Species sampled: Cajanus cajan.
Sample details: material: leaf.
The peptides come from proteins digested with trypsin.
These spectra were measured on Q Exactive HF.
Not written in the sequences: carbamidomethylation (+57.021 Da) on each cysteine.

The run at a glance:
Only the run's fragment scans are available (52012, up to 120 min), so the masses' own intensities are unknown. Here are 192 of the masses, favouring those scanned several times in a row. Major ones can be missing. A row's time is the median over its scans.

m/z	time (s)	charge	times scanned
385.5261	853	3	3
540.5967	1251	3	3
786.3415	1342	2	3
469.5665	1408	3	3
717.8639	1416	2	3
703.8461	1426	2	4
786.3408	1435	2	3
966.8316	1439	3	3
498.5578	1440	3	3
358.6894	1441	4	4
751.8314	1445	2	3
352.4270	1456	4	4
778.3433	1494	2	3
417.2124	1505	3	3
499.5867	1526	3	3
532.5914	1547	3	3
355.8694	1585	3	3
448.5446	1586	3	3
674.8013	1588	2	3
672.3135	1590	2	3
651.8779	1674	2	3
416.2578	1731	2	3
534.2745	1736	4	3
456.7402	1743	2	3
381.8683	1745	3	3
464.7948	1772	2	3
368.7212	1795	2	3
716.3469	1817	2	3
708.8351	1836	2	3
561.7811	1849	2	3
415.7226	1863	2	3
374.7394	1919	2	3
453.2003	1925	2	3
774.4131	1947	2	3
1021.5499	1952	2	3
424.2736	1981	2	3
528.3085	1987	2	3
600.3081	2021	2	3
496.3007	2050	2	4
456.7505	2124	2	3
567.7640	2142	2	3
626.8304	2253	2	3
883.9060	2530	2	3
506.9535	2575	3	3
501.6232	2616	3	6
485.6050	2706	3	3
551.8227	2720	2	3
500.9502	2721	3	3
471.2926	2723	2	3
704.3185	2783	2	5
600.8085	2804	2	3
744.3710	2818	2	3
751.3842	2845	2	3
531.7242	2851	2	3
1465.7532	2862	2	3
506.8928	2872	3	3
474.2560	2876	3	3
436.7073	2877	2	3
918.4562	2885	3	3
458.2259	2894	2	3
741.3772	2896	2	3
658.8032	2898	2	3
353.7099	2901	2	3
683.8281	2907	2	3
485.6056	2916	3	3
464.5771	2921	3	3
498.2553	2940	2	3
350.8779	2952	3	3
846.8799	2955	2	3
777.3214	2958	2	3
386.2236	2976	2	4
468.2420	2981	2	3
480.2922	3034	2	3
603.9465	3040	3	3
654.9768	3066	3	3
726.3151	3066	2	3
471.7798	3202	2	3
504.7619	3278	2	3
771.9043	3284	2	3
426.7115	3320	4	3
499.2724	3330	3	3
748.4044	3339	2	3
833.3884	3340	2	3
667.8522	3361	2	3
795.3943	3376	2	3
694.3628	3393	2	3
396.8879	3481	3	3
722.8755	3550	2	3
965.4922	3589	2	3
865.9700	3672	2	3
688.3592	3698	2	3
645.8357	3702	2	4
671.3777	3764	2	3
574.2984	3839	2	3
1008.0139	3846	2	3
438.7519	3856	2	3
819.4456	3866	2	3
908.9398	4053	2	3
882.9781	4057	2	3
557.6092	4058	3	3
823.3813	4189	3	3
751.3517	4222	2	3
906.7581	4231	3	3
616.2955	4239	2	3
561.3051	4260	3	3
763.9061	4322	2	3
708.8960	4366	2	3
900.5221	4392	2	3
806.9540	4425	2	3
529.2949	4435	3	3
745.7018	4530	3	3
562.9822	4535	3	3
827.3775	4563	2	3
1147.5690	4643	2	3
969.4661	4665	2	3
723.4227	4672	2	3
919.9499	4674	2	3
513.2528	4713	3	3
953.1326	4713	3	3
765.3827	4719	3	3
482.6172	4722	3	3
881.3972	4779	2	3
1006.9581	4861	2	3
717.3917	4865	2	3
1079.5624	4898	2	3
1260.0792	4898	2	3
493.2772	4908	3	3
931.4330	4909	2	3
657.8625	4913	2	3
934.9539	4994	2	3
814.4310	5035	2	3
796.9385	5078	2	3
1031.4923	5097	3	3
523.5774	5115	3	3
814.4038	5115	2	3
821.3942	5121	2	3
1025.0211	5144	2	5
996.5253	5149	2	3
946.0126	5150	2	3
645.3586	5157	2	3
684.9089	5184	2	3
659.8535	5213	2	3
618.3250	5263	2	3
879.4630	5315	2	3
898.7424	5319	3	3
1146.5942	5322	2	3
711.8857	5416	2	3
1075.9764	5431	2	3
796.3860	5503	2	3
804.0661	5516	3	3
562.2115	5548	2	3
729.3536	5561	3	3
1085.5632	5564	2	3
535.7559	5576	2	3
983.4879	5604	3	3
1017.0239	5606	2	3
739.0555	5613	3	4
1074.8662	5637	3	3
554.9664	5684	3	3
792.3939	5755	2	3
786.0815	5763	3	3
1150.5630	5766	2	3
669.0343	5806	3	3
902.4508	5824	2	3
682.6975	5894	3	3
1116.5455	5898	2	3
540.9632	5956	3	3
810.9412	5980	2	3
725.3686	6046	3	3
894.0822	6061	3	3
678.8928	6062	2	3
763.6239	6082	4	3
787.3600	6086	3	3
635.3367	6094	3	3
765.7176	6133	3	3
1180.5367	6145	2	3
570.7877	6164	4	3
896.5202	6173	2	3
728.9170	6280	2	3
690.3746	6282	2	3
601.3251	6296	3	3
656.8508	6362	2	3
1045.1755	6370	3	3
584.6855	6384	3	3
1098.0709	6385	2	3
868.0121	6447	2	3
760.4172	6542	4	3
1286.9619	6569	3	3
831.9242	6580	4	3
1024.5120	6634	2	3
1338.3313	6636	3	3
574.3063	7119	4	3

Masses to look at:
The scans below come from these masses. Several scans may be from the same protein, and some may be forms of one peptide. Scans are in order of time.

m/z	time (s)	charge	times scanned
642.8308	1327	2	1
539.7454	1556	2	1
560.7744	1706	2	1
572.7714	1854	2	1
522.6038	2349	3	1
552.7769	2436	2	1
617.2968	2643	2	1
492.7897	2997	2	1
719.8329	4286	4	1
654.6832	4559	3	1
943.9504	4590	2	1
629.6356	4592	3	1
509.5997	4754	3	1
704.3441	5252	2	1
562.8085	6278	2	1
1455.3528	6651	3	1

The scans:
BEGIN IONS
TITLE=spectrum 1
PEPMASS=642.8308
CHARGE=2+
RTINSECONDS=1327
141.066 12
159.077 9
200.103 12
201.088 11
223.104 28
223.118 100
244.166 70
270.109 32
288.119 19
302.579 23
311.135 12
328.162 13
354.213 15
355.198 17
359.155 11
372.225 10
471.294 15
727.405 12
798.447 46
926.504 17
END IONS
Ion assignments:
244.166,y2+ +PK
372.225,y3+ +Q
471.294,y4+ +V
727.405,y6+ +QQ
798.447,y7+ +A
926.504,y8+ +Q
159.077,b2+ +AS
288.119,b3+ +E
359.155,b4+ +A
354.213,y3-H2O+
355.198,y3-NH3+
141.066,b2-H2O+
270.109,b3-H2O+
200.103,AQ internal
201.088,EA internal
328.162,QAQ internal
Possible identities:
  ASEAQAQQVQPK [high]
Source protein: Succinate dehydrogenase [ubiquinone] iron-sulfur subunit, mitochondrial (KK1_028031, A0A151S5X8)

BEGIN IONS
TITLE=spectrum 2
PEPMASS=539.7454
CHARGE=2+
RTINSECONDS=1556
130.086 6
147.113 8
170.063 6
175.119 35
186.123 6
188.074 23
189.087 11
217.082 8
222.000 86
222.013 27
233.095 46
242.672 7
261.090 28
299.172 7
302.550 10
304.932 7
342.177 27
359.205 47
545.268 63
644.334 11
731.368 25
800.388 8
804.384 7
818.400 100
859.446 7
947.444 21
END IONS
Ion assignments:
175.119,y1+ +R
359.205,y3+ +PS
545.268,y5+ +GE
644.334,y6+ +V
731.368,y7+ +S
818.400,y8+ +S
947.444,y9+ +E
261.090,b2+ +ME
342.177,y3-NH3+
800.388,y8-H2O+
233.095,a2+
189.087,ES-CO internal
217.082,ES internal
Possible identities:
  MESSVGEPSR [high]
Source protein: Prostaglandin E synthase 2 (KK1_011738, A0A151TEM7)

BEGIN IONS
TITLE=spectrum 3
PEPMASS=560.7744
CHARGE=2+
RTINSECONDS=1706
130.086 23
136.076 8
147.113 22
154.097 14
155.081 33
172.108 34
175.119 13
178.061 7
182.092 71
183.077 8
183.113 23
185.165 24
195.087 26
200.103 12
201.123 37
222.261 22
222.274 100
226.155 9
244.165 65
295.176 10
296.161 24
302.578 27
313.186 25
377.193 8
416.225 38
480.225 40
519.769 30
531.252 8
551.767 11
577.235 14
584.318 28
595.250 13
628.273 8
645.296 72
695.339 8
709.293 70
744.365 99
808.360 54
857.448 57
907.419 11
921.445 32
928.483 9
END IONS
Ion assignments:
175.119,y1+ +R
480.225,y4+ +AM[+15.9949]S
595.250,y5+ +D
709.293,y6+ +N
808.360,y7+ +V
921.445,y8+ +I
200.103,b2+ +QA
313.186,b3+ +I
416.225,y4-CH4SO+
531.252,y5-CH4SO+
577.235,y5-H2O+
645.296,y6-CH4SO+
744.365,y7-CH4SO+
857.448,y8-CH4SO+
928.483,y9-CH4SO+
182.092,b2-H2O+
183.077,b2-NH3+
295.176,b3-H2O+
296.161,b3-NH3+
695.339,b7-NH3+
172.108,a2+
551.767,precursor-H2O++
Possible identities:
  QAIVNDAM[+15.9949]SR [high]
Source protein: Transmembrane emp24 domain-containing protein (KK1_030207, A0A151S058)

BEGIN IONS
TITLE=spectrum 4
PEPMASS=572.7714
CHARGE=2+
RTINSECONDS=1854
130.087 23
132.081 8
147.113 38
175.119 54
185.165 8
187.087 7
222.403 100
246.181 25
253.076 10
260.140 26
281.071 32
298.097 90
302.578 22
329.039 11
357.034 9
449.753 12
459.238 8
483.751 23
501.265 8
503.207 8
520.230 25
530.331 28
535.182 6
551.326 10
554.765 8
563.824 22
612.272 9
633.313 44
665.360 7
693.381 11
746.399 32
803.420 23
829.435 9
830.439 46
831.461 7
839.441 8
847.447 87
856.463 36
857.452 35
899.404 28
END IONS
Ion assignments:
175.119,y1+ +R
520.230,y4+ +NCA
633.313,y5+ +L
746.399,y6+ +I
847.447,y7+ +T
298.097,b2+ +CH
503.207,y4-NH3+
829.435,y7-H2O+
483.751,y8-H2O++
Possible identities:
  CHTILNCAR [high]
Source protein: Succinate dehydrogenase [ubiquinone] iron-sulfur subunit, mitochondrial (KK1_028031, A0A151S5X8)

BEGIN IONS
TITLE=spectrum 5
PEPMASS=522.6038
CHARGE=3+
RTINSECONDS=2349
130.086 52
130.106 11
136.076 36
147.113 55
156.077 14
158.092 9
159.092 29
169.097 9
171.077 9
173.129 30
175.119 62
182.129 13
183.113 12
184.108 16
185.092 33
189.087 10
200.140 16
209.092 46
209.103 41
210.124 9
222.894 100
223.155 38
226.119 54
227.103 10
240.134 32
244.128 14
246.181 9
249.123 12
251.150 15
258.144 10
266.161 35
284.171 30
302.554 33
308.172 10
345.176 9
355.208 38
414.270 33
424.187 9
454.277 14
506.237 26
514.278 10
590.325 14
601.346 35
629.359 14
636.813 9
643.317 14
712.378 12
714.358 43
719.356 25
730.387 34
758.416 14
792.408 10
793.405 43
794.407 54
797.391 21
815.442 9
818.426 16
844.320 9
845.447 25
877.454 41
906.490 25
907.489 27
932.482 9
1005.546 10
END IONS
Ion assignments:
147.113,y1+ +K
284.171,y2+ +H
355.208,y3+ +A
454.277,y4+ +V
601.346,y5+ +F
730.387,y6+ +E
877.454,y7+ +F
1005.546,y8+ +K
244.128,b2+ +DK
345.176,b3+ +T
130.086,y1-NH3+
266.161,y2-H2O+
712.378,y6-H2O+
226.119,b2-H2O+
227.103,b2-NH3+
308.172,VAH internal
424.187,FEF internal
Possible identities:
  DKTSEKFEFVAHK [high]
Source protein: Transmembrane emp24 domain-containing protein (KK1_030207, A0A151S058)

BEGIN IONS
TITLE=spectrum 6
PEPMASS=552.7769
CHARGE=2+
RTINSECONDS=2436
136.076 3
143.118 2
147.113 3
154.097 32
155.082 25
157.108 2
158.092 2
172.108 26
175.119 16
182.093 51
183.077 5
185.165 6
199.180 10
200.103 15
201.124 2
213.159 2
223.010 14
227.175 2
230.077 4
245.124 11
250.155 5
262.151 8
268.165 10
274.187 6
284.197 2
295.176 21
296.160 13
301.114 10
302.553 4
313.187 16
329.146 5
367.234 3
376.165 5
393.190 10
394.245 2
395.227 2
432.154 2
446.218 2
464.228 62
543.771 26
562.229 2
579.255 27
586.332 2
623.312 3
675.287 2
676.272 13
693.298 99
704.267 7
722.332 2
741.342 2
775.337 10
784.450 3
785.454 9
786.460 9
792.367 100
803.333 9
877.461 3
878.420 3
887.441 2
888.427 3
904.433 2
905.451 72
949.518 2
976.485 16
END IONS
Compared with scan 3, the neutral mass is about 16.00 Da lighter. The peaks in common include that scan's b2+, b3+ and y1+. Shifted by that mass: that scan's y4+ to 464.228, y5+ to 579.255, y6+ to 693.298, y7+ to 792.367, y8+ to 905.451.
Ion assignments:
175.119,y1+ +R
262.151,y2+ +S
393.190,y3+ +M
464.228,y4+ +A
579.255,y5+ +D
693.298,y6+ +N
792.367,y7+ +V
905.451,y8+ +I
976.485,y9+ +A
200.103,b2+ +QA
313.187,b3+ +I
157.108,y1-H2O+
158.092,y1-NH3+
245.124,y2-NH3+
376.165,y3-NH3+
446.218,y4-H2O+
562.229,y5-NH3+
675.287,y6-H2O+
676.272,y6-NH3+
775.337,y7-NH3+
887.441,y8-H2O+
888.427,y8-NH3+
182.093,b2-H2O+
183.077,b2-NH3+
295.176,b3-H2O+
296.160,b3-NH3+
394.245,b4-H2O+
395.227,b4-NH3+
623.312,b6-H2O+
172.108,a2+
543.771,precursor-H2O++
185.165,IV-CO internal
213.159,IV internal
230.077,ND internal
284.197,AIV internal
301.114,NDA internal
329.146,VND internal
432.154,NDAM internal
Possible identities:
  QAIVNDAMSR [high]
Source protein: Transmembrane emp24 domain-containing protein (KK1_030207, A0A151S058)

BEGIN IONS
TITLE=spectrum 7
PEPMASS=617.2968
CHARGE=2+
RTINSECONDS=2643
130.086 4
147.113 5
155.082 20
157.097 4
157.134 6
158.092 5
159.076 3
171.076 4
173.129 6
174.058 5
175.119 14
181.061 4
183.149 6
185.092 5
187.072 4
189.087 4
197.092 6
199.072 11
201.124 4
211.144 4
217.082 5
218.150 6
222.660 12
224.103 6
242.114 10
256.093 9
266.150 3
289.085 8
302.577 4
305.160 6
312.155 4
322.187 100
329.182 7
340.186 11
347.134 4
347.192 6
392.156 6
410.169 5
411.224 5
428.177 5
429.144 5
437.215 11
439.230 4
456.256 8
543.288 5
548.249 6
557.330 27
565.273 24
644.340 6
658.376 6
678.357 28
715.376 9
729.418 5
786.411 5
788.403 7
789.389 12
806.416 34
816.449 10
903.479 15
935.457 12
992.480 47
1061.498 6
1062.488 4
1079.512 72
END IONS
Ion assignments:
175.119,y1+ +R
322.187,y2+ +F
437.215,y3+ +D
565.273,y4+ +Q
678.357,y5+ +I
806.416,y6+ +Q
935.457,y7+ +E
992.480,y8+ +G
1079.512,y9+ +S
155.082,b2+ +GP
242.114,b3+ +S
428.177,b5+ +GE
158.092,y1-NH3+
305.160,y2-NH3+
548.249,y4-NH3+
788.403,y6-H2O+
789.389,y6-NH3+
1061.498,y9-H2O+
1062.488,y9-NH3+
224.103,b3-H2O+
410.169,b5-H2O+
157.097,PS-CO internal
159.076,GE-CO internal
185.092,PS internal
187.072,GE internal
Possible identities:
  GPSGEQIQDFR [high]
Source protein: Transmembrane emp24 domain-containing protein (KK1_030207, A0A151S058)
Looks chimeric with: ESLSSATPIEAK/2 at m/z 616.82, with y1+ 147.113, b2+ 217.082, y2+ 218.150, y3+ 347.192, y5+ 557.330, y6+ 658.376, y7+ 729.418, y8+ 816.449, y9+ 903.479

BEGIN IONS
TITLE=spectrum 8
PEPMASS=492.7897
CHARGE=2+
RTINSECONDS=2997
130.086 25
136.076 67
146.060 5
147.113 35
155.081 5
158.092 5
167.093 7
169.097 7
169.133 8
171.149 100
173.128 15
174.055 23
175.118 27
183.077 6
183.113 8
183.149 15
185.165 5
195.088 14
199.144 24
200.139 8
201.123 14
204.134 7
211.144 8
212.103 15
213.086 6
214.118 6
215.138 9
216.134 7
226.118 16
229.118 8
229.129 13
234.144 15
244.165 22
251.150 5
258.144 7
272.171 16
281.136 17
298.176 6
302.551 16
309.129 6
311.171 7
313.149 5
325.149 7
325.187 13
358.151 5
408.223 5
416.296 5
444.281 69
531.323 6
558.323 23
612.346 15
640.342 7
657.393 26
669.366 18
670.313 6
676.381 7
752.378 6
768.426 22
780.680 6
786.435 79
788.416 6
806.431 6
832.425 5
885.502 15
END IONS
Ion assignments:
147.113,y1+ +K
234.144,y2+ +S
444.281,y4+ +PL
558.323,y5+ +N
657.393,y6+ +V
786.435,y7+ +E
885.502,y8+ +V
199.144,b2+ +VV
130.086,y1-NH3+
216.134,y2-H2O+
768.426,y7-H2O+
171.149,a2+
173.128,LS-CO internal
183.113,LS-H2O internal
183.149,PL-CO internal
201.123,LS internal
211.144,PL internal
212.103,NP internal
214.118,VN internal
229.118,VE internal
298.176,PLS internal
311.171,VNP internal
325.187,NPL internal
Possible identities:
  VVEVNPLSK [high]
Source protein: Prostaglandin E synthase 2 (KK1_011738, A0A151TEM7)

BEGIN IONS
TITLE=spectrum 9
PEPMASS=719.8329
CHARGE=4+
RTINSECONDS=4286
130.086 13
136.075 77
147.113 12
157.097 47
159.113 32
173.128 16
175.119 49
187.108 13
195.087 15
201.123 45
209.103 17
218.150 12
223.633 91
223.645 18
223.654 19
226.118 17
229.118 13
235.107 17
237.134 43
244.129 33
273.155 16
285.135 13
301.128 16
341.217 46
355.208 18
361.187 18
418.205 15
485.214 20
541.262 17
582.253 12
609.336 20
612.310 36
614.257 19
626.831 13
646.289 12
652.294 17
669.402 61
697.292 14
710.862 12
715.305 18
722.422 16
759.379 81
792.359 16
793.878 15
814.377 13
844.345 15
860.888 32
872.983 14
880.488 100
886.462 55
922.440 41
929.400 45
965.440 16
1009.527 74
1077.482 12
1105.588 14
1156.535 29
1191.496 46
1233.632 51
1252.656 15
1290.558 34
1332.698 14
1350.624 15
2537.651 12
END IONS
Ion assignments:
147.113,y1+ +K
218.150,y2+ +A
355.208,y3+ +H
612.310,y5+ +EQ
759.379,y6+ +F
922.440,y7+ +Y
1156.535,y9+ +FS
1350.624,y11+ +GH
793.878,y13++ +HV
485.214,b4+
614.257,b5+ +E
715.305,b6+ +T
814.377,b7+ +V
929.400,b8+ +D
1191.496,b10+ +FD
1290.558,b11+ +V
792.359,b14++ +HVG
860.888,b15++ +H
652.294,b17+++ +FS
130.086,y1-NH3+
201.123,y2-NH3+
697.292,b6-H2O+
157.097,a2+
195.087,GH internal
209.103,HA internal
235.107,FS internal
237.134,VH internal
285.135,HF internal
301.128,YH internal
136.075,immonium Y
Possible identities:
  SPYHETVDFDVHVGHFSYFEQHAK [high]
Source protein: Transmembrane emp24 domain-containing protein (KK1_030207, A0A151S058)

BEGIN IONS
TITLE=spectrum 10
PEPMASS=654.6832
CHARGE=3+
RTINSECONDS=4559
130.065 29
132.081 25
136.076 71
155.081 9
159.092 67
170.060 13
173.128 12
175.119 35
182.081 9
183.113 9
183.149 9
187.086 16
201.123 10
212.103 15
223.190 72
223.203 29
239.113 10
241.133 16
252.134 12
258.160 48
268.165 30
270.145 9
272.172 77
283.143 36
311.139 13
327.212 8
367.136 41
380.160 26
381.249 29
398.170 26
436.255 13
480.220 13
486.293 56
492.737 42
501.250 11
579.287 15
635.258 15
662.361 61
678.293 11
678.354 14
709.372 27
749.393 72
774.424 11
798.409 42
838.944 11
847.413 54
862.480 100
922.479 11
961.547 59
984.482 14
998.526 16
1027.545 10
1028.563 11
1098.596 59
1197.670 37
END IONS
Ion assignments:
175.119,y1+ +R
662.361,y5+
749.393,y6+ +S
862.480,y7+ +L
961.547,y8+ +V
1098.596,y9+ +H
1197.670,y10+ +V
838.944,y14++
501.250,b8++
635.258,b5-NH3+
847.413,b7-NH3+
492.737,b8-NH3++
258.160,a2+
173.128,LS-CO internal
183.113,LS-H2O internal
201.123,LS internal
212.103,PN internal
367.136,DNH internal
480.220,DNHL internal
136.076,immonium Y
159.092,immonium W
Possible identities:
  WVDNHLVHVLSPNIYR [high]
Source protein: Prostaglandin E synthase 2 (KK1_011738, A0A151TEM7)

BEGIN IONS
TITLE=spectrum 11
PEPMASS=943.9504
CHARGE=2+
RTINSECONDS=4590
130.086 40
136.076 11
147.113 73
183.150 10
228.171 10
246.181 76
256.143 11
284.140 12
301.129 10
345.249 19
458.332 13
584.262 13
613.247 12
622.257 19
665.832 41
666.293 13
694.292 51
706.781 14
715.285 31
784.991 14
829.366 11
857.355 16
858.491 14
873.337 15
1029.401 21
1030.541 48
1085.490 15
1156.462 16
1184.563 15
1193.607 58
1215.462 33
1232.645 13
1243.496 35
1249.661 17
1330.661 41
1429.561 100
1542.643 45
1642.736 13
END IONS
Ion assignments:
147.113,y1+ +K
246.181,y2+ +V
345.249,y3+ +V
458.332,y4+ +L
858.491,y8+
1030.541,y10+ +GD
1193.607,y11+ +Y
1330.661,y12+ +H
665.832,y12++
694.292,b6+
857.355,b7+ +Y
1029.401,b9+ +GD
1215.462,b11+ +EG
1429.561,b13+ +VD
715.285,b13++
1542.643,b14+ +L
130.086,y1-NH3+
228.171,y2-H2O+
666.293,a6+
829.366,a7+
256.143,PW-CO internal
284.140,PW internal
301.129,HY internal
584.262,PWHY internal
136.076,immonium Y
Possible identities:
  ADSPWHYGDEGVDLVVK [high]
Source protein: Transmembrane emp24 domain-containing protein (KK1_030207, A0A151S058)

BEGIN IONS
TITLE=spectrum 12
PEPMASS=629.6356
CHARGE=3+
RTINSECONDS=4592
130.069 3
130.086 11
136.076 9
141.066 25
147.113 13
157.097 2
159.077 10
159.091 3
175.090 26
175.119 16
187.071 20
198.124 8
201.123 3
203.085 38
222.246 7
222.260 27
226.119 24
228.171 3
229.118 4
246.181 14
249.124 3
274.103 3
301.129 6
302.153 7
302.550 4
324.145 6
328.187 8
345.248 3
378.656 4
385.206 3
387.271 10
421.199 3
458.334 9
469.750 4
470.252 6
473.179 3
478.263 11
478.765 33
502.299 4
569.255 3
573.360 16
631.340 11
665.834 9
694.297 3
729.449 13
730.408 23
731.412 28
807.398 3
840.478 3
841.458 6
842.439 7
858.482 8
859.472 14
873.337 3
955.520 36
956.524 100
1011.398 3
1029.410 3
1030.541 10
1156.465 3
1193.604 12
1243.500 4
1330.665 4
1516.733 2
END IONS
Same neutral mass as scan 11, in a different charge state and at about the same time. The peaks in common include scan 11's y1+, y2+, y3+, y4+, y10+, y11+, y12+ and y12++.
Ion assignments:
147.113,y1+ +K
246.181,y2+ +V
345.248,y3+ +V
458.334,y4+ +L
573.360,y5+ +D
729.449,y7+ +GV
1030.541,y10+ +GDE
1193.604,y11+ +Y
1330.665,y12+ +H
665.834,y12++
1516.733,y13+ +W
807.398,y14++ +P
187.071,b2+ +AD
274.103,b3+ +S
694.297,b6+ +PWH
1029.410,b9+ +YGD
130.086,y1-NH3+
228.171,y2-H2O+
840.478,y8-H2O+
841.458,y8-NH3+
478.263,y9-H2O++
1011.398,b9-H2O+
159.077,a2+
328.187,VDL internal
385.206,GVDL internal
421.199,PWH internal
473.179,HYGD internal
136.076,immonium Y
159.091,immonium W
Possible identities:
  ADSPWHYGDEGVDLVVK [high]
Source protein: Transmembrane emp24 domain-containing protein (KK1_030207, A0A151S058)

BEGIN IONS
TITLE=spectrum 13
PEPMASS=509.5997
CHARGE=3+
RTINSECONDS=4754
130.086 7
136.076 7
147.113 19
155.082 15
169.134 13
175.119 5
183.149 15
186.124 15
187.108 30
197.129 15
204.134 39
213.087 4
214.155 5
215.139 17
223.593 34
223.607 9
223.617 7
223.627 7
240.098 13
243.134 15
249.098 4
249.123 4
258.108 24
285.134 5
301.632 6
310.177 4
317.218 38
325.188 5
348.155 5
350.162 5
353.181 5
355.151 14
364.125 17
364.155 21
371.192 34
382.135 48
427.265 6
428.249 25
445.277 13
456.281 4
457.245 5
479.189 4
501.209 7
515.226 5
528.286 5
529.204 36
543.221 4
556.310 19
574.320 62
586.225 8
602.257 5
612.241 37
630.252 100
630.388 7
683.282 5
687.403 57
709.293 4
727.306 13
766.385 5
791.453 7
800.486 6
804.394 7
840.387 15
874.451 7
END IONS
Ion assignments:
147.113,y1+ +K
204.134,y2+ +G
317.218,y3+ +I
445.277,y4+ +Q
574.320,y5+ +E
687.403,y6+ +L
800.486,y7+ +L
382.135,b3+ +DEH
529.204,b4+ +F
630.252,b5+ +T
727.306,b6+ +P
364.155,b6++
840.387,b7+ +L
130.086,y1-NH3+
186.124,y2-H2O+
187.108,y2-NH3+
427.265,y4-H2O+
428.249,y4-NH3+
556.310,y5-H2O+
364.125,b3-H2O+
612.241,b5-H2O+
709.293,b6-H2O+
355.151,b6-H2O++
501.209,a4+
602.257,a5+
215.139,LE-CO internal
240.098,EQ-H2O internal
243.134,LE internal
249.123,FT internal
258.108,EQ internal
285.134,HF internal
353.181,LEQ-H2O internal
371.192,LEQ internal
515.226,EHFT internal
Possible identities:
  DEHFTPLLEQIGK [high]
Source protein: Transmembrane emp24 domain-containing protein (KK1_030207, A0A151S058)

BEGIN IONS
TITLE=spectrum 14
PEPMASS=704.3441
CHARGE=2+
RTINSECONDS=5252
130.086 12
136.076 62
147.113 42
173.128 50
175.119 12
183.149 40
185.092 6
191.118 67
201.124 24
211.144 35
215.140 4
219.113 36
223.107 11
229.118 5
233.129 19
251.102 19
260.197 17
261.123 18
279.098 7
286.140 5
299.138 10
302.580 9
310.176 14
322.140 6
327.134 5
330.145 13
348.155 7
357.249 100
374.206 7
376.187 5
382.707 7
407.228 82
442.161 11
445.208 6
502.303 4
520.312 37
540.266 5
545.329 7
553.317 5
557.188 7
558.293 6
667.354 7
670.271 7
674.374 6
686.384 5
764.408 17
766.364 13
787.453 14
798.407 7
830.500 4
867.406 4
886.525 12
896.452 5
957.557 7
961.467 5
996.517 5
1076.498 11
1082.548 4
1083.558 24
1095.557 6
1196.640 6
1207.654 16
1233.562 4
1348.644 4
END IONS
Ion assignments:
147.113,y1+ +K
310.176,y2+ +Y
407.228,y3+ +P
520.312,y4+ +I
798.407,y6+ +YD
961.467,y7+ +Y
1076.498,y8+ +D
219.113,b2+ +AF
130.086,y1-NH3+
502.303,y4-H2O+
191.118,a2+
374.206,IPY internal
376.187,FLD internal
442.161,DYY internal
557.188,DYYD internal
136.076,immonium Y
Possible identities:
  AFLDYYDIPYK [high]
Source protein: Prostaglandin E synthase 2 (KK1_011738, A0A151TEM7)

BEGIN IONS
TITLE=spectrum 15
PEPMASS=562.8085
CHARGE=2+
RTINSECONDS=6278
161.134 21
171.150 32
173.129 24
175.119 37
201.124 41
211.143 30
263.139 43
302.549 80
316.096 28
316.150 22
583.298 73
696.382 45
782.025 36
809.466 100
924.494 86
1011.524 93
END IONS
Ion assignments:
175.119,y1+ +R
583.298,y4+ +NFF
696.382,y5+ +L
809.466,y6+ +L
924.494,y7+ +D
1011.524,y8+ +S
201.124,b2+ +LS
316.150,b3+ +D
173.129,a2+
Possible identities:
  LSDLLNFFR [high]
Source protein: Xanthine dehydrogenase (KK1_013896, A0A151SUN2)

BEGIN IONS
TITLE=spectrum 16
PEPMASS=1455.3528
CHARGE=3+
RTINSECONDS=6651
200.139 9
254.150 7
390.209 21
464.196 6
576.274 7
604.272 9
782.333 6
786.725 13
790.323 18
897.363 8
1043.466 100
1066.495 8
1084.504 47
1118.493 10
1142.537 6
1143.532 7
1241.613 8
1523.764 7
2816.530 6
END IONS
Ion assignments: none made
Possible identities: no reliable match

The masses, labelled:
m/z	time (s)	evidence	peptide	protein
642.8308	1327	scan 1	ASEAQAQQVQPK	Succinate dehydrogenase [ubiquinone] iron-sulfur subunit, mitochondrial (A0A151S5X8)
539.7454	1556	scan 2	MESSVGEPSR	Prostaglandin E synthase 2 (A0A151TEM7)
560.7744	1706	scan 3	QAIVNDAM[+15.9949]SR	Transmembrane emp24 domain-containing protein (A0A151S058)
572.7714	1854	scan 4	CHTILNCAR	Succinate dehydrogenase [ubiquinone] iron-sulfur subunit, mitochondrial (A0A151S5X8)
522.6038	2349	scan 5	DKTSEKFEFVAHK	Transmembrane emp24 domain-containing protein (A0A151S058)
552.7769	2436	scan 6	QAIVNDAMSR	Transmembrane emp24 domain-containing protein (A0A151S058)
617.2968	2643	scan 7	GPSGEQIQDFR	Transmembrane emp24 domain-containing protein (A0A151S058)
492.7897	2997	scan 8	VVEVNPLSK	Prostaglandin E synthase 2 (A0A151TEM7)
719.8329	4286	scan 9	SPYHETVDFDVHVGHFSYFEQHAK	Transmembrane emp24 domain-containing protein (A0A151S058)
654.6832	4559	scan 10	WVDNHLVHVLSPNIYR	Prostaglandin E synthase 2 (A0A151TEM7)
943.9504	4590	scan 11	ADSPWHYGDEGVDLVVK	Transmembrane emp24 domain-containing protein (A0A151S058)
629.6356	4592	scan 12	ADSPWHYGDEGVDLVVK	Transmembrane emp24 domain-containing protein (A0A151S058)
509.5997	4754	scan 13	DEHFTPLLEQIGK	Transmembrane emp24 domain-containing protein (A0A151S058)
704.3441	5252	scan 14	AFLDYYDIPYK	Prostaglandin E synthase 2 (A0A151TEM7)
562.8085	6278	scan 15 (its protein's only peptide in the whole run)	LSDLLNFFR	Xanthine dehydrogenase (A0A151SUN2) (rests on one peptide)
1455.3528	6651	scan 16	unassigned	-

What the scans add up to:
- Scans 1 and 4: 2 peptides of Succinate dehydrogenase [ubiquinone] iron-sulfur subunit, mitochondrial (KK1_028031, A0A151S5X8). These scans cover residues 28-39 and 327-335 of its 357 residues.
- Scans 2, 8, 10 and 14: 4 peptides of Prostaglandin E synthase 2 (KK1_011738, A0A151TEM7). These scans cover residues 98-117, 172-187 and 299-308 of its 311 residues.
- Scans 3, 5, 6, 7, 9, 11, 12 and 13: 6 peptides of Transmembrane emp24 domain-containing protein (KK1_030207, A0A151S058). These scans cover residues 57-97, 109-145 and 167-176 of its 213 residues.